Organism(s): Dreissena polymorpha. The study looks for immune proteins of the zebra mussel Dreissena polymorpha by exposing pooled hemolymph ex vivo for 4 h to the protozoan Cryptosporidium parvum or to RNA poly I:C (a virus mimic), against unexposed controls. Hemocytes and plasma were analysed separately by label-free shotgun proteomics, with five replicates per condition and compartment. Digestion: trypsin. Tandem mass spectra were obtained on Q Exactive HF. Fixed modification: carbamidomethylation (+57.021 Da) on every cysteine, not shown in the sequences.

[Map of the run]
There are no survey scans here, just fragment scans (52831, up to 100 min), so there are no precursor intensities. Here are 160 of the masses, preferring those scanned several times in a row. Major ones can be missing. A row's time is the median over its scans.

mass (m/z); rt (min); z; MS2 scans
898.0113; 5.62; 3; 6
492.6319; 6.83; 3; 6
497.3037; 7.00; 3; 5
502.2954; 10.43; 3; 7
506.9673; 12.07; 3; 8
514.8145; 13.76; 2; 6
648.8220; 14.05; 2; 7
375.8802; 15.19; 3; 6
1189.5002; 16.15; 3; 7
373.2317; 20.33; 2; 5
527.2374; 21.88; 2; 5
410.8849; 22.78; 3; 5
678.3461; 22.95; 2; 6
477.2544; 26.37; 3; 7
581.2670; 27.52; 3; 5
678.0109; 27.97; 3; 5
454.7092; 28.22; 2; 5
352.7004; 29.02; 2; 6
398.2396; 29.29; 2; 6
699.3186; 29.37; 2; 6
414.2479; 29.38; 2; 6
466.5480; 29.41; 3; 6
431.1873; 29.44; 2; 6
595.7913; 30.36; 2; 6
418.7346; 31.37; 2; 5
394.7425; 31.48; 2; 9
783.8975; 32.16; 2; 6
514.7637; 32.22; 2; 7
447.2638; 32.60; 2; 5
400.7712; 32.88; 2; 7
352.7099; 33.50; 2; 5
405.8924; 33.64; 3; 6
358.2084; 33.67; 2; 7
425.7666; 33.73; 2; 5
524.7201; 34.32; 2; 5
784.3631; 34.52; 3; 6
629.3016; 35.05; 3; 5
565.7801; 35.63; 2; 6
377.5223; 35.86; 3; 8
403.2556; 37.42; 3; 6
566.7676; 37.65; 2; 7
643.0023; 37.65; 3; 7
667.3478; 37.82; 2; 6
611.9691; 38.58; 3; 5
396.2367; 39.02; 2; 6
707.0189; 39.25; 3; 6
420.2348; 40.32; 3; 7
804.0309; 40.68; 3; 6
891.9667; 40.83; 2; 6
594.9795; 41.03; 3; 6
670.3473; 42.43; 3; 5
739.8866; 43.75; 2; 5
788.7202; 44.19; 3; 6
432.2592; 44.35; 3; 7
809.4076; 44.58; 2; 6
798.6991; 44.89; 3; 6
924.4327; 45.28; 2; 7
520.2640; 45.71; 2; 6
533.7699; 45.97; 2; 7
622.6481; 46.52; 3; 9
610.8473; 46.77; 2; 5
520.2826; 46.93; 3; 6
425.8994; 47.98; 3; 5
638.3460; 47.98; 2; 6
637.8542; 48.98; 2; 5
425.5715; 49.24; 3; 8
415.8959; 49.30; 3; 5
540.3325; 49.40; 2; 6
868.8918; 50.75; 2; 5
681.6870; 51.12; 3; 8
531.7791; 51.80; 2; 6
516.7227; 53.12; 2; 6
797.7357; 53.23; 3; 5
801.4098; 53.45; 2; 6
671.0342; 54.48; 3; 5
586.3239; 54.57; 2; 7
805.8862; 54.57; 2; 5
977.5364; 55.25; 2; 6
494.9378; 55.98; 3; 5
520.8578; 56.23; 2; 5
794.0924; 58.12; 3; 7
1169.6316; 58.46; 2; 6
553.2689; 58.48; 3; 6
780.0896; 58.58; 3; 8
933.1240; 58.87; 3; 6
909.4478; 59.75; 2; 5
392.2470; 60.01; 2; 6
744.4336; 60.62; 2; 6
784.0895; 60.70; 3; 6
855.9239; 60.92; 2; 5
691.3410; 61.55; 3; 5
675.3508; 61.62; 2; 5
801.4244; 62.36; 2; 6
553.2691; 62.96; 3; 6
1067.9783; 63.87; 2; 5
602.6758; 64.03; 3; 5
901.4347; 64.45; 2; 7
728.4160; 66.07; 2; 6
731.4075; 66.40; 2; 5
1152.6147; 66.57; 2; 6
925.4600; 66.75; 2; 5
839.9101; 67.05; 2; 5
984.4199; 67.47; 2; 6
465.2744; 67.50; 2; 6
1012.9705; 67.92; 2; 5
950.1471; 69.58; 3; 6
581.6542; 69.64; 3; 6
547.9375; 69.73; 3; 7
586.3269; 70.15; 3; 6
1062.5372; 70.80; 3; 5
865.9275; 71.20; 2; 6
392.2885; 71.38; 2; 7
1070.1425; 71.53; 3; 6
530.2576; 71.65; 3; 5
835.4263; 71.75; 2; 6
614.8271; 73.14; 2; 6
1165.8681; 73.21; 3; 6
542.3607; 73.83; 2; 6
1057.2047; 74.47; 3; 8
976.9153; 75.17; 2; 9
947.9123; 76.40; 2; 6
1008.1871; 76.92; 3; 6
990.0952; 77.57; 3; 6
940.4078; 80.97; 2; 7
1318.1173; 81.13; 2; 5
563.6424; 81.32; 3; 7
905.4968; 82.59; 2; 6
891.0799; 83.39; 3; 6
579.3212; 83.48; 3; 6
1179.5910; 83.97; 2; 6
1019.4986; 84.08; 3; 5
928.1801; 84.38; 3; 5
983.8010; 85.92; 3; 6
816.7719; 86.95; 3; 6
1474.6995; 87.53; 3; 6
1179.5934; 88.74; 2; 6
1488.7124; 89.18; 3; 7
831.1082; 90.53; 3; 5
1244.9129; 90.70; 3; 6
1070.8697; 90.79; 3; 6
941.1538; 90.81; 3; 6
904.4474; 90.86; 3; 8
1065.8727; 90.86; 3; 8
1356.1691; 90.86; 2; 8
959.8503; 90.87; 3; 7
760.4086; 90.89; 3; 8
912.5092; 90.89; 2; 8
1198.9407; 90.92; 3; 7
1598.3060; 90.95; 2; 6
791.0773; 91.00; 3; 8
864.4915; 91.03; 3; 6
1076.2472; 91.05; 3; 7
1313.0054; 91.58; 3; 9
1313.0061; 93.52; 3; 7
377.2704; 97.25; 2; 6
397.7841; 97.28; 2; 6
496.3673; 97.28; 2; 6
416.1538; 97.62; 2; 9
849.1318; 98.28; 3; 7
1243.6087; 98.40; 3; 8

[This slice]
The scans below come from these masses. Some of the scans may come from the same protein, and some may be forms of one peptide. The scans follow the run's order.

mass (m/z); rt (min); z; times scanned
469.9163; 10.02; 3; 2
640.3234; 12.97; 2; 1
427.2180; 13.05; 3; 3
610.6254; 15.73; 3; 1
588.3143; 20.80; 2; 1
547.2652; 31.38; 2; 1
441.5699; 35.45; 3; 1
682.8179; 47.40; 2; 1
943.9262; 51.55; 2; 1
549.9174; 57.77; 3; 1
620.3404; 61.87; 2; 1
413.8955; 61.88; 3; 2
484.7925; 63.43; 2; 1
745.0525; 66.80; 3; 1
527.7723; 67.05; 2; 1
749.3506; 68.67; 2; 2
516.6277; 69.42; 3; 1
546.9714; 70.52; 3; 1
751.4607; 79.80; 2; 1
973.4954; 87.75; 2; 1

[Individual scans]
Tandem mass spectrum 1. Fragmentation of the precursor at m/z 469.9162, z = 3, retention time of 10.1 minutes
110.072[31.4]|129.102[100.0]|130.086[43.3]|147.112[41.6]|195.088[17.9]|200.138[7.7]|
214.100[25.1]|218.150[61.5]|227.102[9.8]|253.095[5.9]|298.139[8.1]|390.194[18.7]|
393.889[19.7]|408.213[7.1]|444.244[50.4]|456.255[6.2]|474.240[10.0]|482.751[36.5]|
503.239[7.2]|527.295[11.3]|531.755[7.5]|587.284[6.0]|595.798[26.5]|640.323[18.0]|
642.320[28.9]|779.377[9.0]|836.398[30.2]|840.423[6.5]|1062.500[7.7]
Peptide: KGHDAIRADPEAK
P(correct): 0.90
From: Large ribosomal subunit protein uL18 (DPMN_151457, A0A9D4J6Z2)
Marked peaks: 147.11 (y1); 218.15 (y2); 444.24 (y4); 408.21 (y11^3); 640.32 (y12^2); 482.75 (b9^2); 595.80 (b11^2); 129.10 (y1-H2O); 130.09 (y1-NH3); 200.14 (y2-H2O); 474.24 (b9-NH3^2); 587.28 (b11-NH3^2); 195.09 (int. GH); 227.10 (int. PE); 298.14 (int. PEA); 456.26 (int. DAIR); 110.07 (immonium H)

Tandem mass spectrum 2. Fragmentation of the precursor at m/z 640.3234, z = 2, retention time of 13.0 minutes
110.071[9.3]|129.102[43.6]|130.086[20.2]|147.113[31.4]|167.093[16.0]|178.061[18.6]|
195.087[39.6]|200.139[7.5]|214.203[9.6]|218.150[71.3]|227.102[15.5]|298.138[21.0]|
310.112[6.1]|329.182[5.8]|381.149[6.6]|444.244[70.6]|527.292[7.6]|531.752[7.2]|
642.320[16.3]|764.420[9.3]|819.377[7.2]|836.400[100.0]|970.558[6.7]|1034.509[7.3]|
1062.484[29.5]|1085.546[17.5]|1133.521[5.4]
Relative to scan 1, this peptide measures about 128.09 Da lighter. The peaks in common include that scan's y1, y2 and y4. Moved by the same mass, divided by the ion's charge: scan 1's b11^2 to 531.75 (b10^2 here).
Peptide: GHDAIRADPEAK
P(correct): 0.99
From: Large ribosomal subunit protein uL18 (DPMN_151457, A0A9D4J6Z2)
Marked peaks: 147.11 (y1); 218.15 (y2); 444.24 (y4); 1085.55 (y10); 195.09 (b2); 310.11 (b3); 381.15 (b4); 836.40 (b8); 1062.48 (b10); 531.75 (b10^2); 1133.52 (b11); 129.10 (y1-H2O); 130.09 (y1-NH3); 200.14 (y2-H2O); 329.18 (y3-H2O); 819.38 (b8-NH3); 167.09 (a2); 227.10 (int. PE); 298.14 (int. PEA); 110.07 (immonium H)

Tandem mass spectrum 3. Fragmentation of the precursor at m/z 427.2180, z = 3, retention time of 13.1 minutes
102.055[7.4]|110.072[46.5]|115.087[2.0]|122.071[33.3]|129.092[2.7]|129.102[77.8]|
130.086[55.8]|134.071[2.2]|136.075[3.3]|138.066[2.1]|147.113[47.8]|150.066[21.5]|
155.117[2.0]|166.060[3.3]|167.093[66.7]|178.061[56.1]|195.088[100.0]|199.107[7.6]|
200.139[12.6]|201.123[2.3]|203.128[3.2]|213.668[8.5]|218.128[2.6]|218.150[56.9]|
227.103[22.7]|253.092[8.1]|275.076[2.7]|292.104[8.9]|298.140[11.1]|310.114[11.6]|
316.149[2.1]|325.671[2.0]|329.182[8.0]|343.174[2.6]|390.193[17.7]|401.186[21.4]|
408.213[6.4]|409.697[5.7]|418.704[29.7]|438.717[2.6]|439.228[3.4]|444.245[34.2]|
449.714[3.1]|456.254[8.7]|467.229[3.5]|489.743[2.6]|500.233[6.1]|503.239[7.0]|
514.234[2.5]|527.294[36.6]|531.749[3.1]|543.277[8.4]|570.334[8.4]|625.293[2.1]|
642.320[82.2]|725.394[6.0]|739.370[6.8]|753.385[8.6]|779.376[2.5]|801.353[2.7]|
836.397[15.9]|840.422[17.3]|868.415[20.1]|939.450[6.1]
The same neutral mass as scan 2, at another charge and at about the same time. Recurring here: scan 2's b2, b3, b8, b10^2, y1, y2 and y4.
Peptide: GHDAIRADPEAK
P(correct): 0.99
From: Large ribosomal subunit protein uL18 (DPMN_151457, A0A9D4J6Z2)
Marked peaks: 147.11 (y1); 218.15 (y2); 444.25 (y4); 543.28 (y10^2); 408.21 (y11^3); 195.09 (b2); 310.11 (b3); 325.67 (b6^2); 836.40 (b8); 418.70 (b8^2); 467.23 (b9^2); 531.75 (b10^2); 129.10 (y1-H2O); 130.09 (y1-NH3); 200.14 (y2-H2O); 201.12 (y2-NH3); 329.18 (y3-H2O); 292.10 (b3-H2O); 409.70 (b8-H2O^2); 167.09 (a2); 199.11 (int. PE-CO); 227.10 (int. PE); 253.09 (int. HD); 298.14 (int. PEA); 343.17 (int. RAD); 456.25 (int. DAIR); 102.06 (immonium E); 110.07 (immonium H)

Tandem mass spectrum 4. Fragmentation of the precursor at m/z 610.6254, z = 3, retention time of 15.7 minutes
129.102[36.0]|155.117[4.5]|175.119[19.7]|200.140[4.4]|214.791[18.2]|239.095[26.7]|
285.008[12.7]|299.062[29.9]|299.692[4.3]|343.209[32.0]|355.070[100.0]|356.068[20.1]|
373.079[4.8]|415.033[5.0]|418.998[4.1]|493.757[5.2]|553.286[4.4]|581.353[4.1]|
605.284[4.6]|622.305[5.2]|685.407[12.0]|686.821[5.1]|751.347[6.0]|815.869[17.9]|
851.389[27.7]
Peptide: KAEEEQEGEDSPGLRR
P(correct): 0.99
From: Mcm6 C-terminal winged-helix domain-containing protein (DPMN_078435, A0A9D4BP62)
Marked peaks: 175.12 (y1); 299.69 (y5^2); 685.41 (y6); 343.21 (y6^2); 493.76 (y9^2); 622.31 (y11^2); 686.82 (y12^2); 751.35 (y13^2); 815.87 (y14^2); 851.39 (y15^2); 200.14 (b2); 581.35 (y5-NH3)

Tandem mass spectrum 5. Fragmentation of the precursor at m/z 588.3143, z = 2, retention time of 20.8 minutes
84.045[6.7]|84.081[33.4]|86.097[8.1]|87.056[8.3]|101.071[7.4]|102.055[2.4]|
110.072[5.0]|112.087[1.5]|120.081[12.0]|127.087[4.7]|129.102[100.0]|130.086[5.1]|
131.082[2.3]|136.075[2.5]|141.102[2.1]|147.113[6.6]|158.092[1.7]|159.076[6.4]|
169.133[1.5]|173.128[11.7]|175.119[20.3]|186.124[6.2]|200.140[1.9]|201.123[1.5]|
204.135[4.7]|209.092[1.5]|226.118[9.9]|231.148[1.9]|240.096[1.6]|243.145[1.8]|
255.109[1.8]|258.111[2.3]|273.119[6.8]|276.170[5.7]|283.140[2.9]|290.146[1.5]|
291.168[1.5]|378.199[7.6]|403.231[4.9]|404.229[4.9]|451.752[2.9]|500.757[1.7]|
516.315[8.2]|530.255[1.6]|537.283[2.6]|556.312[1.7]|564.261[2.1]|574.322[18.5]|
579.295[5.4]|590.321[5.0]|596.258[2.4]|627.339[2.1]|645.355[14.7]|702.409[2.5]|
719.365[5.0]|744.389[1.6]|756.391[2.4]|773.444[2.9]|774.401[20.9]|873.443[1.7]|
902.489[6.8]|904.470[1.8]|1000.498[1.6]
Peptide: TGNKEELIDR with an M+1 precursor
P(correct): 0.90
From: DEK-C domain-containing protein (DPMN_081428, A0A9D3Y4Y4)
Marked peaks: 175.12 (y1); 290.15 (y2); 403.23 (y3); 516.32 (y4); 645.36 (y5); 774.40 (y6); 902.49 (y7); 451.75 (y7^2); 537.28 (y9^2); 159.08 (b2); 273.12 (b3); 530.26 (b5); 1000.50 (b9); 500.76 (b9^2); 158.09 (y1-NH3); 627.34 (y5-H2O); 756.39 (y6-H2O); 255.11 (b3-H2O); 131.08 (a2); 579.30 (precursor-NH3^2); 84.05 (immonium E-H2O); 84.08 (immonium K-NH3); 86.10 (immonium L/I); 87.06 (immonium N); 102.06 (immonium E); 112.09 (immonium R-NH3)

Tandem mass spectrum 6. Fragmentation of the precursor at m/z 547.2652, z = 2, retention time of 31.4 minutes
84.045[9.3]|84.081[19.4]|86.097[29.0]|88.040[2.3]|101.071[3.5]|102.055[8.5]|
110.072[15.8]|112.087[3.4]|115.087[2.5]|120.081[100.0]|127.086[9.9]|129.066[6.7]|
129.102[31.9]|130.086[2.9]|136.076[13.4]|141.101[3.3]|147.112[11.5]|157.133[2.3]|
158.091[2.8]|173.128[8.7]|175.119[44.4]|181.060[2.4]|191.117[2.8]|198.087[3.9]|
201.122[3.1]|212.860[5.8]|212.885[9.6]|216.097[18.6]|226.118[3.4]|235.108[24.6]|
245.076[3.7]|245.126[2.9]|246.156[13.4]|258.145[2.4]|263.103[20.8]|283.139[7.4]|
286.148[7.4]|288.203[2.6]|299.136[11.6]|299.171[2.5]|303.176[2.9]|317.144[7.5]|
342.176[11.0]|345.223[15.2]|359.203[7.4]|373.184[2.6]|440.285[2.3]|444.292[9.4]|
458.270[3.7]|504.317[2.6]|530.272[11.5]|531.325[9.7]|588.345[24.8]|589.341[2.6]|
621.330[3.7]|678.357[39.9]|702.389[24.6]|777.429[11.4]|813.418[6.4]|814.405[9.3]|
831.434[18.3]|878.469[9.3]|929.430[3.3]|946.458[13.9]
Peptide: FDENGSVVAR
P(correct): 0.99
From: Dihydrolipoamide acetyltransferase component of pyruvate dehydrogenase complex (DPMN_092180, A0A9D4L3F9)
Marked peaks: 175.12 (y1); 246.16 (y2); 345.22 (y3); 444.29 (y4); 531.33 (y5); 588.35 (y6); 702.39 (y7); 831.43 (y8); 946.46 (y9); 263.10 (b2); 158.09 (y1-NH3); 813.42 (y8-H2O); 814.41 (y8-NH3); 929.43 (y9-NH3); 235.11 (a2); 245.08 (int. DE); 84.05 (immonium E-H2O); 88.04 (immonium D); 102.06 (immonium E); 112.09 (immonium R-NH3); 120.08 (immonium F)
Further peaks fit a co-eluting peptide: TNTVGYVPSR, charge 2, m/z 547.29; its peaks: 216.10 (b2); 317.14 (b3); 359.20 (y3); 458.27 (y4); 621.33 (y5); 678.36 (y6); 777.43 (y7); 878.47 (y8)

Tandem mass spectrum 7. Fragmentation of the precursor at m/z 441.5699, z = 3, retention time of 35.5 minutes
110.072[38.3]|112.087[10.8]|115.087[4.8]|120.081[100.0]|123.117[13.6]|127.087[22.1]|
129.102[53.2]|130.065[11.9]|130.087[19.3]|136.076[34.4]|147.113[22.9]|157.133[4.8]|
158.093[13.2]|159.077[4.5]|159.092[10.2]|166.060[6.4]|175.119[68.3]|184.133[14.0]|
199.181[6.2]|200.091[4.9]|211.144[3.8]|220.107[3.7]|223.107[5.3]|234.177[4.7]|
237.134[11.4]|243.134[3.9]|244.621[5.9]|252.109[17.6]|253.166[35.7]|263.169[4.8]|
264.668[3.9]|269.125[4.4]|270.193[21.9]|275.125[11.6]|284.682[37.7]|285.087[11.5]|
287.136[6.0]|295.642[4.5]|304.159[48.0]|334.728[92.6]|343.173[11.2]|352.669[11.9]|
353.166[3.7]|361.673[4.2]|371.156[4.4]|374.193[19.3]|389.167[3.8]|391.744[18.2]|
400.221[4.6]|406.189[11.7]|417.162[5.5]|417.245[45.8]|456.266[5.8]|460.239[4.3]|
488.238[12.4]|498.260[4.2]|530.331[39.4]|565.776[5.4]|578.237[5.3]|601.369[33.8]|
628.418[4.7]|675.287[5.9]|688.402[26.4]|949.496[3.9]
Peptide: VHHNFSALLER
P(correct): 0.99
From: SH2 domain-containing protein (DPMN_017010, A0A9D4S7Q4)
Marked peaks: 175.12 (y1); 304.16 (y2); 417.25 (y3); 530.33 (y4); 601.37 (y5); 688.40 (y6); 949.50 (y8); 237.13 (b2); 374.19 (b3); 488.24 (b4); 244.62 (b4^2); 361.67 (b6^2); 158.09 (y1-NH3); 287.14 (y2-NH3); 400.22 (y3-NH3); 352.67 (b6-H2O^2); 460.24 (a4); 159.08 (int. SA); 243.13 (int. LE); 252.11 (int. HN); 275.13 (int. HH); 389.17 (int. HHN); 110.07 (immonium H); 112.09 (immonium R-NH3); 120.08 (immonium F)

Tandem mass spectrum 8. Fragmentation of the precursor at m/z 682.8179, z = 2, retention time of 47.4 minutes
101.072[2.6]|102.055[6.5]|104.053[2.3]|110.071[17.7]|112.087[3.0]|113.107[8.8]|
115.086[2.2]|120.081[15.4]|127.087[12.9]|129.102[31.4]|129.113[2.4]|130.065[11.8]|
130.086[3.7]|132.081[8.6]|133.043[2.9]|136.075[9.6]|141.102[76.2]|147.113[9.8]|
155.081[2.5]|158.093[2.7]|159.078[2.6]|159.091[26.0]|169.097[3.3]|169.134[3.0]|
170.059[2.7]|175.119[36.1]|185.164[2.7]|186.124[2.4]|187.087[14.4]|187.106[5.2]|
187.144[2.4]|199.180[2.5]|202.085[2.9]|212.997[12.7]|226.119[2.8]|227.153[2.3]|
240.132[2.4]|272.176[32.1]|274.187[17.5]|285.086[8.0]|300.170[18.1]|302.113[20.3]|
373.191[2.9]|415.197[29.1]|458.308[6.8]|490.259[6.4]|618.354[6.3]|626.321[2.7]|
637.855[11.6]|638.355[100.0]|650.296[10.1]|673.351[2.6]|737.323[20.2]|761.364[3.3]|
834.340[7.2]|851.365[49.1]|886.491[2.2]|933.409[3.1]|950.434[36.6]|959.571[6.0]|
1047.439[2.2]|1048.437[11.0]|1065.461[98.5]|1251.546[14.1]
Peptide: IWDVNSCSEVR
P(correct): 0.99
From: Serine-threonine kinase receptor-associated protein (DPMN_052672, A0A9D4CLP5)
Marked peaks: 175.12 (y1); 274.19 (y2); 490.26 (y4); 650.30 (y5); 737.32 (y6); 851.37 (y7); 950.43 (y8); 1065.46 (y9); 1251.55 (y10); 300.17 (b2); 415.20 (b3); 158.09 (y1-NH3); 834.34 (y7-NH3); 933.41 (y8-NH3); 1048.44 (y9-NH3); 272.18 (a2); 302.11 (int. WD); 102.06 (immonium E); 112.09 (immonium R-NH3); 129.11 (immonium R); 133.04 (immonium C(cam)); 159.09 (immonium W)

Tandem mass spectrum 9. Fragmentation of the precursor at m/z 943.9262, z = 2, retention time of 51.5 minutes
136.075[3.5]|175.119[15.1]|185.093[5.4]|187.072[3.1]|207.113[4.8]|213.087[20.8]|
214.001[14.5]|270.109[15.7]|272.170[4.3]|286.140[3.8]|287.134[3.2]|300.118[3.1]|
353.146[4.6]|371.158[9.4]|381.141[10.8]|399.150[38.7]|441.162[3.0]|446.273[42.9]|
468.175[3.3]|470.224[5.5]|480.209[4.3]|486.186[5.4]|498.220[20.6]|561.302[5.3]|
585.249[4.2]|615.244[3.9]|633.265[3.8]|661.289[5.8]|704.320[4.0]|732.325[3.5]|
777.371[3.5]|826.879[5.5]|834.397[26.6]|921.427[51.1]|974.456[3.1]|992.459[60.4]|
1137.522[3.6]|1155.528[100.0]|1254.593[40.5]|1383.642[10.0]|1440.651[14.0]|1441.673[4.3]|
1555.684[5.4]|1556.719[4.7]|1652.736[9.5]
Peptide: FSPDGEVYASGSEDGTLR
P(correct): 0.99
From: Serine-threonine kinase receptor-associated protein (DPMN_052672, A0A9D4CLP5)
Marked peaks: 175.12 (y1); 446.27 (y4); 561.30 (y5); 777.37 (y7); 834.40 (y8); 921.43 (y9); 992.46 (y10); 1155.53 (y11); 1254.59 (y12); 1383.64 (y13); 1440.65 (y14); 1555.68 (y15); 1652.74 (y16); 826.88 (y16^2); 732.33 (b7); 974.46 (y10-H2O); 1137.52 (y11-H2O); 615.24 (b6-H2O); 207.11 (a2); 185.09 (int. SP); 187.07 (int. GE); 213.09 (int. PD); 270.11 (int. PDG); 286.14 (int. GEV); 300.12 (int. SPD); 399.15 (int. PDGE); 498.22 (int. PDGEV); 136.08 (immonium Y)

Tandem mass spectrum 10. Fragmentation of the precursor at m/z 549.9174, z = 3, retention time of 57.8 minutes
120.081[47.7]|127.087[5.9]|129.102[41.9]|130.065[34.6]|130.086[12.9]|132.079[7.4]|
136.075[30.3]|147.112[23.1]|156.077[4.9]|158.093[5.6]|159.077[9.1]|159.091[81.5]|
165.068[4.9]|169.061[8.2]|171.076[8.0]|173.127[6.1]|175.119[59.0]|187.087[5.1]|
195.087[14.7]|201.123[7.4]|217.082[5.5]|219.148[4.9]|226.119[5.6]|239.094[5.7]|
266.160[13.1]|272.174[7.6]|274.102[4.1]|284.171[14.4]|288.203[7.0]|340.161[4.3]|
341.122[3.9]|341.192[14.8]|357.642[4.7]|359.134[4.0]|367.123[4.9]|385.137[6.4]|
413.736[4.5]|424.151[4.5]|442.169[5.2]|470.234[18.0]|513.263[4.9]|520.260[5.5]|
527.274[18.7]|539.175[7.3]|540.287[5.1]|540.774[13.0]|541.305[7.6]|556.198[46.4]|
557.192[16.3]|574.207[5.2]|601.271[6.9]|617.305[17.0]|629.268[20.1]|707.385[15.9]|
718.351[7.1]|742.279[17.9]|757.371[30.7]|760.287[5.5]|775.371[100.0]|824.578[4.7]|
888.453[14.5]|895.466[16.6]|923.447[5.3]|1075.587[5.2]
Peptide: QGDTGDWIGTFEGHK
P(correct): 0.99
From: Serine-threonine kinase receptor-associated protein (DPMN_052672, A0A9D4CLP5)
Marked peaks: 147.11 (y1); 284.17 (y2); 341.19 (y3); 470.23 (y4); 617.31 (y5); 718.35 (y6); 775.37 (y7); 888.45 (y8); 574.21 (b6); 760.29 (b7); 129.10 (y1-H2O); 130.09 (y1-NH3); 266.16 (y2-H2O); 169.06 (b2-NH3); 385.14 (b4-NH3); 556.20 (b6-H2O); 742.28 (b7-H2O); 158.09 (a2); 159.08 (int. TG); 195.09 (int. GH); 217.08 (int. DT); 274.10 (int. GDT); 359.13 (int. GDW); 120.08 (immonium F); 159.09 (immonium W)

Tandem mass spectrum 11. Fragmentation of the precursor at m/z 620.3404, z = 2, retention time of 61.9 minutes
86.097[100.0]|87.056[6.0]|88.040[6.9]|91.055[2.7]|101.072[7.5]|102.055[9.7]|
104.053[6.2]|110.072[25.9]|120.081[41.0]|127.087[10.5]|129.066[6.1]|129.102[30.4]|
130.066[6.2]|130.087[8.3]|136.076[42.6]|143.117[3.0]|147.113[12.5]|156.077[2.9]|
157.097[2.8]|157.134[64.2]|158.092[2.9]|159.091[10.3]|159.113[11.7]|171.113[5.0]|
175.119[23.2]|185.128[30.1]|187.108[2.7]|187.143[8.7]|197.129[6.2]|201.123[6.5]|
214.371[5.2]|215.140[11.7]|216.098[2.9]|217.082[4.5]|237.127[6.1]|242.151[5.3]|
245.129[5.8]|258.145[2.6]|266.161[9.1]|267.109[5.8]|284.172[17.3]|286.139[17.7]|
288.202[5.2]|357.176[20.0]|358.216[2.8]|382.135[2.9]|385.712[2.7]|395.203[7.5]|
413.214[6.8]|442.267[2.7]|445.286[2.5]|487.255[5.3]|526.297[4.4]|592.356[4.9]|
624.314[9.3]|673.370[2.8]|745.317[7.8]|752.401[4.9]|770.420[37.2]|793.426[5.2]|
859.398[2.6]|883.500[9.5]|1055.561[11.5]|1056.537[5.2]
Peptide: ALGDIPFIEHK
P(correct): 0.99
From: DEK-C domain-containing protein (DPMN_081428, A0A9D3Y4Y4)
Marked peaks: 147.11 (y1); 284.17 (y2); 413.21 (y3); 526.30 (y4); 673.37 (y5); 770.42 (y6); 385.71 (y6^2); 883.50 (y7); 1055.56 (y9); 185.13 (b2); 242.15 (b3); 357.18 (b4); 129.10 (y1-H2O); 130.09 (y1-NH3); 266.16 (y2-H2O); 395.20 (y3-H2O); 752.40 (y6-H2O); 157.13 (a2); 143.12 (int. LG-CO); 171.11 (int. LG); 245.13 (int. PF); 267.11 (int. EH); 286.14 (int. LGD); 487.26 (int. PFIE); 624.31 (int. PFIEH); 86.10 (immonium L/I); 88.04 (immonium D); 102.06 (immonium E); 110.07 (immonium H); 120.08 (immonium F)

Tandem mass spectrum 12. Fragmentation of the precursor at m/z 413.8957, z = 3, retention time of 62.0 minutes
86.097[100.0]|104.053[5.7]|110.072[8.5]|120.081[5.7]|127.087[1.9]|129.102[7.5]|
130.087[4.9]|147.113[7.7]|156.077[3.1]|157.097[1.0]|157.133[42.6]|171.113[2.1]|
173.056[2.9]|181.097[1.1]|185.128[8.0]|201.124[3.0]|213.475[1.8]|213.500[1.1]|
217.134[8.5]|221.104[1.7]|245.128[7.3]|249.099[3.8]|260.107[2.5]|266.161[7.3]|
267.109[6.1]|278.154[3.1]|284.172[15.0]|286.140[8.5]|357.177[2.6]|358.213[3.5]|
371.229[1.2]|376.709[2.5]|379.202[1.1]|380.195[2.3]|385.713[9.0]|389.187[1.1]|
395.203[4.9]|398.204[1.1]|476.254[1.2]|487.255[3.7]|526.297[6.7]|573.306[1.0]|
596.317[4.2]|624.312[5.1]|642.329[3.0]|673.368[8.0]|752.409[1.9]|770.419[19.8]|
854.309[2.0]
The same neutral mass as scan 11, in a different charge state and at about the same time. Shared peaks include that scan's b2, b4, y1, y2, y4, y5, y6 and y6^2.
Peptide: ALGDIPFIEHK
P(correct): 0.99
From: DEK-C domain-containing protein (DPMN_081428, A0A9D3Y4Y4)
Marked peaks: 147.11 (y1); 284.17 (y2); 526.30 (y4); 673.37 (y5); 770.42 (y6); 385.71 (y6^2); 185.13 (b2); 357.18 (b4); 129.10 (y1-H2O); 130.09 (y1-NH3); 266.16 (y2-H2O); 395.20 (y3-H2O); 752.41 (y6-H2O); 376.71 (y6-H2O^2); 157.13 (a2); 171.11 (int. LG); 173.06 (int. GD); 217.13 (int. PF-CO); 245.13 (int. PF); 249.10 (int. EH-H2O); 267.11 (int. EH); 286.14 (int. LGD); 358.21 (int. IPF); 380.20 (int. IEH); 487.26 (int. PFIE); 624.31 (int. PFIEH); 86.10 (immonium L/I); 110.07 (immonium H); 120.08 (immonium F)

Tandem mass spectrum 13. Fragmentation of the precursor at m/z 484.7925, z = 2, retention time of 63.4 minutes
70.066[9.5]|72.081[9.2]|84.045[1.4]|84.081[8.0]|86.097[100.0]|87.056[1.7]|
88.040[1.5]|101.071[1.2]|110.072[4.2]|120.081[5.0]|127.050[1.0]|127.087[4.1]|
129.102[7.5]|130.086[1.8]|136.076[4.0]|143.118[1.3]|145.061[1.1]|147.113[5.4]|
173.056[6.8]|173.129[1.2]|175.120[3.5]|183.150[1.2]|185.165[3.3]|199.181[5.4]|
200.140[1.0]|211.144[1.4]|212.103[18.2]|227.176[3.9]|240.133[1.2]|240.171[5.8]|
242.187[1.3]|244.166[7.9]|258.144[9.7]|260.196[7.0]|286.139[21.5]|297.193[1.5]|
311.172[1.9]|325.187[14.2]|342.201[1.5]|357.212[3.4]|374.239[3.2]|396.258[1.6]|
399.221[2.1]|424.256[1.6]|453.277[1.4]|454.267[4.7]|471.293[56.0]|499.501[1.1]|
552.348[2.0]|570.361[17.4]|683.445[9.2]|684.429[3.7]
Peptide: DGLLVPNIK
P(correct): 0.99
From: Dihydrolipoamide acetyltransferase component of pyruvate dehydrogenase complex (DPMN_092180, A0A9D4L3F9)
Marked peaks: 147.11 (y1); 260.20 (y2); 374.24 (y3); 471.29 (y4); 570.36 (y5); 683.45 (y6); 173.06 (b2); 286.14 (b3); 399.22 (b4); 129.10 (y1-H2O); 130.09 (y1-NH3); 242.19 (y2-H2O); 357.21 (y3-NH3); 454.27 (y4-NH3); 88.04 (a1); 145.06 (a2); 258.14 (a3); 199.18 (int. LL-CO); 212.10 (int. PN); 227.18 (int. LL); 311.17 (int. VPN); 325.19 (int. PNI); 424.26 (int. LVPN); 70.07 (immonium P); 72.08 (immonium V); 84.08 (immonium K-NH3); 86.10 (immonium L/I); 87.06 (immonium N)

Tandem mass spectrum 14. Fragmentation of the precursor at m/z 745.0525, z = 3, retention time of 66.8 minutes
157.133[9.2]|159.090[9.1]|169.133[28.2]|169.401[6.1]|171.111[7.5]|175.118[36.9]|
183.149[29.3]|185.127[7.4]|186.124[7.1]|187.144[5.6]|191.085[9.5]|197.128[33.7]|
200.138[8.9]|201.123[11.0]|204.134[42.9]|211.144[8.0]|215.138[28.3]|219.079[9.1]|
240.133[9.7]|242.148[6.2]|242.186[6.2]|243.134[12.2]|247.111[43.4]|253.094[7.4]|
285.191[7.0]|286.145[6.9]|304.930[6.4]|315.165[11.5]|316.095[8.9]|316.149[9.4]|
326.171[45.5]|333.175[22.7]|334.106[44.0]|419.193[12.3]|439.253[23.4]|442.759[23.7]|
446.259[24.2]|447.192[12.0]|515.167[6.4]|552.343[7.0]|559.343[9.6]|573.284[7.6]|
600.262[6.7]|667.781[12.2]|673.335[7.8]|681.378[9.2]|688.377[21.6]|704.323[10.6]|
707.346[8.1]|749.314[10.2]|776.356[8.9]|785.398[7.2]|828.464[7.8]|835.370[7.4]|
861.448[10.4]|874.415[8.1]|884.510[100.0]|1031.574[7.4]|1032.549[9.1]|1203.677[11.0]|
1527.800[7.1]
Peptide: MSDIMKESLDAKPVEILEGK
P(correct): 0.99
From: DEK-C domain-containing protein (DPMN_081428, A0A9D3Y4Y4)
Marked peaks: 204.13 (y2); 333.18 (y3); 446.26 (y4); 559.34 (y5); 688.38 (y6); 884.51 (y8); 442.76 (y8^2); 1527.80 (y14); 828.46 (y15^2); 219.08 (b2); 334.11 (b3); 447.19 (b4); 835.37 (b7); 186.12 (y2-H2O); 315.17 (y3-H2O); 316.15 (y3-NH3); 316.10 (b3-H2O); 191.09 (a2); 419.19 (a4); 326.17 (int. PVE); 439.25 (int. PVEI); 681.38 (int. PVEILE)

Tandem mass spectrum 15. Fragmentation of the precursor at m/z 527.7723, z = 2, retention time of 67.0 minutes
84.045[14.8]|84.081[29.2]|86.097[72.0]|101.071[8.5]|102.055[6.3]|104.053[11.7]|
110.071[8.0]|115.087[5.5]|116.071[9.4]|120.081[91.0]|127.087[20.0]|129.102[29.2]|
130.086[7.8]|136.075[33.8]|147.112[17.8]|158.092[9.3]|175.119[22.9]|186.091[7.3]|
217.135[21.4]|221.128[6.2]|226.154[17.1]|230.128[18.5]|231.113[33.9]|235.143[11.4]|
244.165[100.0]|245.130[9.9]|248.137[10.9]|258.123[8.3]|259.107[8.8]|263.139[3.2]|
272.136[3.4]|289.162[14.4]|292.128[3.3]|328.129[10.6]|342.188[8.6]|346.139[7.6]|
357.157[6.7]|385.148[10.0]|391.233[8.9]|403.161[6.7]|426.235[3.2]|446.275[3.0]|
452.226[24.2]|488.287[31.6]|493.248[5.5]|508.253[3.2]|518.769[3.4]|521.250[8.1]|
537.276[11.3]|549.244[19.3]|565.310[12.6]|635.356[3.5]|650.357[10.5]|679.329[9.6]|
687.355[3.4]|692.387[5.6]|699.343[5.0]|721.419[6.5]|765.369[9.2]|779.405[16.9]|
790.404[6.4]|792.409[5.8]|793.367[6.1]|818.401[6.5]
Peptide: QFSGFPFPK
P(correct): 0.99
From: DEK-C domain-containing protein (DPMN_081428, A0A9D3Y4Y4)
Marked peaks: 147.11 (y1); 244.17 (y2); 391.23 (y3); 488.29 (y4); 635.36 (y5); 779.41 (y7); 129.10 (y1-H2O); 130.09 (y1-NH3); 226.15 (y2-H2O); 258.12 (b2-H2O); 259.11 (b2-NH3); 346.14 (b3-NH3); 403.16 (b4-NH3); 549.24 (b5-H2O); 793.37 (b7-H2O); 101.07 (a1); 248.14 (a2); 518.77 (precursor-H2O^2); 292.13 (int. FSG); 84.05 (immonium Q-NH3); 84.08 (immonium K-NH3); 120.08 (immonium F)

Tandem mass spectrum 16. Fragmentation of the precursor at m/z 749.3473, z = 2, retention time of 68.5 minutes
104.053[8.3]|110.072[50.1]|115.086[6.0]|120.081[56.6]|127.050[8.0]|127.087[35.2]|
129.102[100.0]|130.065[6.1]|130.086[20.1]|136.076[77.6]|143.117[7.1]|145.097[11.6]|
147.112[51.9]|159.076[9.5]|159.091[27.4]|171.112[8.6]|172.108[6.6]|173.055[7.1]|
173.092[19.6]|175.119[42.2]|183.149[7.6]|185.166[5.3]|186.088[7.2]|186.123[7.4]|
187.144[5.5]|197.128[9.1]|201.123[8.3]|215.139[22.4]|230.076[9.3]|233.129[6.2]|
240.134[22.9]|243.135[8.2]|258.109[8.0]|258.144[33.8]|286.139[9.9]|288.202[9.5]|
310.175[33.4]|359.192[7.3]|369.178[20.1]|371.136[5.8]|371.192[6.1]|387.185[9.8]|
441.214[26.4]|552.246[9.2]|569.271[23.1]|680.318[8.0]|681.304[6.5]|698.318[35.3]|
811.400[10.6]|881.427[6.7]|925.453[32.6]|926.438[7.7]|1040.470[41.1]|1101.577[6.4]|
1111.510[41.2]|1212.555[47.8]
Peptide: N[Deamidated]GITADNLEQMYK
P(correct): 0.98
From: Large ribosomal subunit protein uL18 (DPMN_151457, A0A9D4J6Z2)
Marked peaks: 147.11 (y1); 310.18 (y2); 441.21 (y3); 569.27 (y4); 698.32 (y5); 811.40 (y6); 925.45 (y7); 1040.47 (y8); 1111.51 (y9); 1212.56 (y10); 173.06 (b2); 286.14 (b3); 387.19 (b4); 129.10 (y1-H2O); 130.09 (y1-NH3); 552.25 (y4-NH3); 369.18 (b4-H2O); 258.14 (a3); 359.19 (a4); 143.12 (int. GI-CO); 145.10 (int. TA-CO); 171.11 (int. GI); 173.09 (int. TA); 187.14 (int. IT-CO); 197.13 (int. IT-H2O); 215.14 (int. IT); 230.08 (int. DN); 243.14 (int. LE); 258.11 (int. EQ); 371.19 (int. LEQ); 104.05 (immonium M); 136.08 (immonium Y)

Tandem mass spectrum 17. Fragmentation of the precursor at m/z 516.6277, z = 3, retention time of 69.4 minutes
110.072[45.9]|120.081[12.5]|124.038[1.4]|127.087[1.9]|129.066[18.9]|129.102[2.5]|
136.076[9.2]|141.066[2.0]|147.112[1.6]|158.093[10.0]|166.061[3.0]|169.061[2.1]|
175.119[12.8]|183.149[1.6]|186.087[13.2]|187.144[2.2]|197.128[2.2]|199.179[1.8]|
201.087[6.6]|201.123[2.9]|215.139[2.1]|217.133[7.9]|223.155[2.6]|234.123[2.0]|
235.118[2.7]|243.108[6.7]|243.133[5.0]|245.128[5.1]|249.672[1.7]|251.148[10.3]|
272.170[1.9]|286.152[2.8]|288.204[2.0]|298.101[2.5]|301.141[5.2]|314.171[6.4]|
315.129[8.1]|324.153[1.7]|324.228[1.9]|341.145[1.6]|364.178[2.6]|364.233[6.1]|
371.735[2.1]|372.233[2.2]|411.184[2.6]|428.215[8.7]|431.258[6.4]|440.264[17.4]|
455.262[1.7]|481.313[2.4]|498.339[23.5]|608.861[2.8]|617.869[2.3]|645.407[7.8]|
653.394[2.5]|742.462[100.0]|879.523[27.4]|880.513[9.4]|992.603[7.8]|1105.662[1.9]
Peptide: GANAELIHPFPLLR
P(correct): 0.99
From: Methyltransferase domain-containing protein (DPMN_097580, A0A9D4LBD6)
Marked peaks: 175.12 (y1); 288.20 (y2); 498.34 (y4); 249.67 (y4^2); 645.41 (y5); 742.46 (y6); 371.74 (y6^2); 879.52 (y7); 440.26 (y7^2); 992.60 (y8); 617.87 (y10^2); 653.39 (y11^2); 129.07 (b2); 243.11 (b3); 158.09 (y1-NH3); 481.31 (y4-NH3); 608.86 (y10-H2O^2); 186.09 (int. AN); 201.09 (int. AE); 215.14 (int. EL-CO); 217.13 (int. PF-CO); 223.16 (int. IH-CO); 235.12 (int. HP); 243.13 (int. EL); 245.13 (int. PF); 251.15 (int. IH); 314.17 (int. AEL); 315.13 (int. NAE); 324.23 (int. PLL); 364.23 (int. LIH); 428.22 (int. NAEL); 110.07 (immonium H); 120.08 (immonium F)

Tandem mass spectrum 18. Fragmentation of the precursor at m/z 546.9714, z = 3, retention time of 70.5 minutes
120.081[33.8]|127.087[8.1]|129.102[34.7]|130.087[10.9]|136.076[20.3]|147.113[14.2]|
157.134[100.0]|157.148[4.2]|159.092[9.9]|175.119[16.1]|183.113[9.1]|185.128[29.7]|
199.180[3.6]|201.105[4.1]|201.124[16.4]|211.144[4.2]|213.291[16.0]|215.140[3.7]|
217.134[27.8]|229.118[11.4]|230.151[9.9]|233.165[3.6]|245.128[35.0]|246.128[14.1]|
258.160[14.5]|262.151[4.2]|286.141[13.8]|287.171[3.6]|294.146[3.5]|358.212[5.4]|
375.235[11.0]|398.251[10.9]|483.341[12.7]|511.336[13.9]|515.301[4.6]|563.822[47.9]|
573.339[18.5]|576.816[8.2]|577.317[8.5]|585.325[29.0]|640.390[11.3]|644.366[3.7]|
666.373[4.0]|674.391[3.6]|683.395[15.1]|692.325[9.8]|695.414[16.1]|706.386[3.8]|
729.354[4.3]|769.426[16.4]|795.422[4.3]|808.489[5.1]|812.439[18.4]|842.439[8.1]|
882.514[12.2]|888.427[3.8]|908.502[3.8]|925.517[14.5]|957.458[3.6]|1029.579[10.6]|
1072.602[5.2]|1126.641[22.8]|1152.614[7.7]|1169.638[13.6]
Compared with scan 11, this peptide measures about 399.23 Da heavier. Recurring here: that scan's b2. Shifted by that mass: that scan's y2 to 683.40 (y5 here), y3 to 812.44 (y6 here), y4 to 925.52 (y7 here), y5 to 1072.60 (y8 here), y6 to 1169.64 (y9 here).
Peptide: ALGDIPFIEHK[Carbamyl]ISR
P(correct): 0.50
Close rivals: [Carbamyl]-ALGDIPFIEHKISR (0.30)
From: DEK-C domain-containing protein (DPMN_081428, A0A9D3Y4Y4)
Marked peaks for the first candidate: 175.12 (y1); 262.15 (y2); 375.24 (y3); 683.40 (y5); 812.44 (y6); 925.52 (y7); 1072.60 (y8); 1169.64 (y9); 585.33 (y9^2); 185.13 (b2); 245.13 (y2-NH3); 358.21 (y3-NH3); 666.37 (y5-NH3); 908.50 (y7-NH3); 1152.61 (y9-NH3); 576.82 (y9-NH3^2); 157.13 (a2); 183.11 (int. IS-H2O); 201.12 (int. IS); 211.14 (int. IP); 229.12 (int. DI); 286.14 (int. LGD); 120.08 (immonium F); 577.32 (y9-NH3^2 13C)

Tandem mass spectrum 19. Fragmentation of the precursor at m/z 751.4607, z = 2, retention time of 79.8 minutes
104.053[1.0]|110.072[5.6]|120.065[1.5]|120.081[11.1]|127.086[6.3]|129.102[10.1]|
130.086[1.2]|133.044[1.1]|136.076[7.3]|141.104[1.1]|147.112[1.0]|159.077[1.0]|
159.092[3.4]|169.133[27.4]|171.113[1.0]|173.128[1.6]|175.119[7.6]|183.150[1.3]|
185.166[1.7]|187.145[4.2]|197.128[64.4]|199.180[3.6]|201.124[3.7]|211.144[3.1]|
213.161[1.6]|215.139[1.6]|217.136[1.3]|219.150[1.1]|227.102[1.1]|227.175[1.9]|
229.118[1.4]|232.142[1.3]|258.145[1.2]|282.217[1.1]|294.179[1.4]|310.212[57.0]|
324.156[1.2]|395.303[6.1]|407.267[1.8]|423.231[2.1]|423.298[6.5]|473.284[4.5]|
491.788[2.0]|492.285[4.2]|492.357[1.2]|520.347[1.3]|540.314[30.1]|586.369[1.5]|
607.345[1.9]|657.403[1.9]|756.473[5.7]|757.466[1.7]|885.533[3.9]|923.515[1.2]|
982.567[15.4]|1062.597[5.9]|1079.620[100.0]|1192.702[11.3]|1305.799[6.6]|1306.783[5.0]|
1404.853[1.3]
Peptide: PVILPPEVAIGALGR
P(correct): 0.99
From: Dihydrolipoamide acetyltransferase component of pyruvate dehydrogenase complex (DPMN_092180, A0A9D4L3F9)
Marked peaks: 175.12 (y1); 232.14 (y2); 473.28 (y5); 586.37 (y6); 657.40 (y7); 756.47 (y8); 982.57 (y10); 491.79 (y10^2); 1079.62 (y11); 540.31 (y11^2); 1192.70 (y12); 1305.80 (y13); 1404.85 (y14); 197.13 (b2); 310.21 (b3); 423.30 (b4); 520.35 (b5); 1062.60 (y11-NH3); 169.13 (a2); 282.22 (a3); 395.30 (a4); 492.36 (a5); 171.11 (int. VA); 183.15 (int. LP-CO); 185.17 (int. VI-CO); 199.18 (int. IL-CO); 201.12 (int. EV-CO); 211.14 (int. LP); 213.16 (int. VI); 227.10 (int. PE); 227.18 (int. IL); 229.12 (int. EV); 324.16 (int. PPE); 607.35 (int. PPEVAI)

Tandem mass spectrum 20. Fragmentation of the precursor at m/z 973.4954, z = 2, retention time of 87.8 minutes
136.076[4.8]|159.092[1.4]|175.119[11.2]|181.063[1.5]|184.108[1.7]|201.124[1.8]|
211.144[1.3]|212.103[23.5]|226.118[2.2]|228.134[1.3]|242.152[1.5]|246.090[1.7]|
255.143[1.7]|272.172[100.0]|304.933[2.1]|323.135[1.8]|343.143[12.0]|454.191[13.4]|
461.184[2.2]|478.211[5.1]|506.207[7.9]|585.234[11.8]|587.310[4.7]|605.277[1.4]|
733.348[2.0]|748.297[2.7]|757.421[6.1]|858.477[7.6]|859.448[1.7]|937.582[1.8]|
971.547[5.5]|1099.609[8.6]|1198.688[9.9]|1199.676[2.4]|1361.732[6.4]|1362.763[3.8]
Peptide: [Acetyl]-AEPNMYVQLTGLSLDPR
P(correct): 0.90
From: SH2 domain-containing protein (DPMN_017010, A0A9D4S7Q4)
Marked peaks: 175.12 (y1); 272.17 (y2); 587.31 (y5); 757.42 (y7); 858.48 (y8); 971.55 (y9); 1099.61 (y10); 1198.69 (y11); 1361.73 (y12); 454.19 (b4); 585.23 (b5); 748.30 (b6); 255.14 (y2-NH3); 184.11 (int. PN-CO); 201.12 (int. LS); 212.10 (int. PN); 228.13 (int. VQ); 242.15 (int. QL); 246.09 (int. NM); 343.14 (int. PNM); 506.21 (int. PNMY); 605.28 (int. PNMYV); 136.08 (immonium Y)

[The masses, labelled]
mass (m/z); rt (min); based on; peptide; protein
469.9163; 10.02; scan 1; KGHDAIRADPEAK; Large ribosomal subunit protein uL18 (A0A9D4J6Z2)
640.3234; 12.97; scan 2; GHDAIRADPEAK; Large ribosomal subunit protein uL18 (A0A9D4J6Z2)
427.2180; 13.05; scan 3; GHDAIRADPEAK; Large ribosomal subunit protein uL18 (A0A9D4J6Z2)
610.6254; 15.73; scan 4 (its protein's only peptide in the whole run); KAEEEQEGEDSPGLRR; Mcm6 C-terminal winged-helix domain-containing protein (A0A9D4BP62) (rests on one peptide)
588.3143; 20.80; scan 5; TGNKEELIDR with an M+1 precursor; DEK-C domain-containing protein (A0A9D3Y4Y4)
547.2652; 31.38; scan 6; FDENGSVVAR; Dihydrolipoamide acetyltransferase component of pyruvate dehydrogenase complex (A0A9D4L3F9)
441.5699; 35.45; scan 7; VHHNFSALLER; SH2 domain-containing protein (A0A9D4S7Q4)
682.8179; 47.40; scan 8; IWDVNSCSEVR; Serine-threonine kinase receptor-associated protein (A0A9D4CLP5)
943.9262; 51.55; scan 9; FSPDGEVYASGSEDGTLR; Serine-threonine kinase receptor-associated protein (A0A9D4CLP5)
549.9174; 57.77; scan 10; QGDTGDWIGTFEGHK; Serine-threonine kinase receptor-associated protein (A0A9D4CLP5)
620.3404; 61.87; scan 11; ALGDIPFIEHK; DEK-C domain-containing protein (A0A9D3Y4Y4)
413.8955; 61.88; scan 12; ALGDIPFIEHK; DEK-C domain-containing protein (A0A9D3Y4Y4)
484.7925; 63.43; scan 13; DGLLVPNIK; Dihydrolipoamide acetyltransferase component of pyruvate dehydrogenase complex (A0A9D4L3F9)
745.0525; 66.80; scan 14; MSDIMKESLDAKPVEILEGK; DEK-C domain-containing protein (A0A9D3Y4Y4)
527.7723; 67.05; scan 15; QFSGFPFPK; DEK-C domain-containing protein (A0A9D3Y4Y4)
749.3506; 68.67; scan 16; N[Deamidated]GITADNLEQMYK; Large ribosomal subunit protein uL18 (A0A9D4J6Z2)
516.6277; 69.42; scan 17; GANAELIHPFPLLR; Methyltransferase domain-containing protein (A0A9D4LBD6)
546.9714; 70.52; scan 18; ALGDIPFIEHK[Carbamyl]ISR (site uncertain); DEK-C domain-containing protein (A0A9D3Y4Y4)
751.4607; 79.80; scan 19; PVILPPEVAIGALGR; Dihydrolipoamide acetyltransferase component of pyruvate dehydrogenase complex (A0A9D4L3F9)
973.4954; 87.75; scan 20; [Acetyl]-AEPNMYVQLTGLSLDPR; SH2 domain-containing protein (A0A9D4S7Q4)

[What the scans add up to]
- Scans 1, 2, 3 and 16: 3 peptides of Large ribosomal subunit protein uL18 (DPMN_151457, A0A9D4J6Z2). These scans cover residues 229-254 of its 299 residues.
- Scans 5, 11, 12, 14, 15 and 18: 5 peptides of DEK-C domain-containing protein (DPMN_081428, A0A9D3Y4Y4). These scans cover residues 108-127, 130-143, 172-180 and 214-223 of its 453 residues.
- Scans 6, 13 and 19: 3 peptides of Dihydrolipoamide acetyltransferase component of pyruvate dehydrogenase complex (DPMN_092180, A0A9D4L3F9). These scans cover residues 347-355, 406-420 and 427-436 of its 477 residues.
- Scans 7 and 20: 2 peptides of SH2 domain-containing protein (DPMN_017010, A0A9D4S7Q4). These scans cover residues 2-18 and 226-236 of its 423 residues.
- Scans 8, 9 and 10: 3 peptides of Serine-threonine kinase receptor-associated protein (DPMN_052672, A0A9D4CLP5). These scans cover residues 46-60, 170-180 and 275-292 of its 327 residues.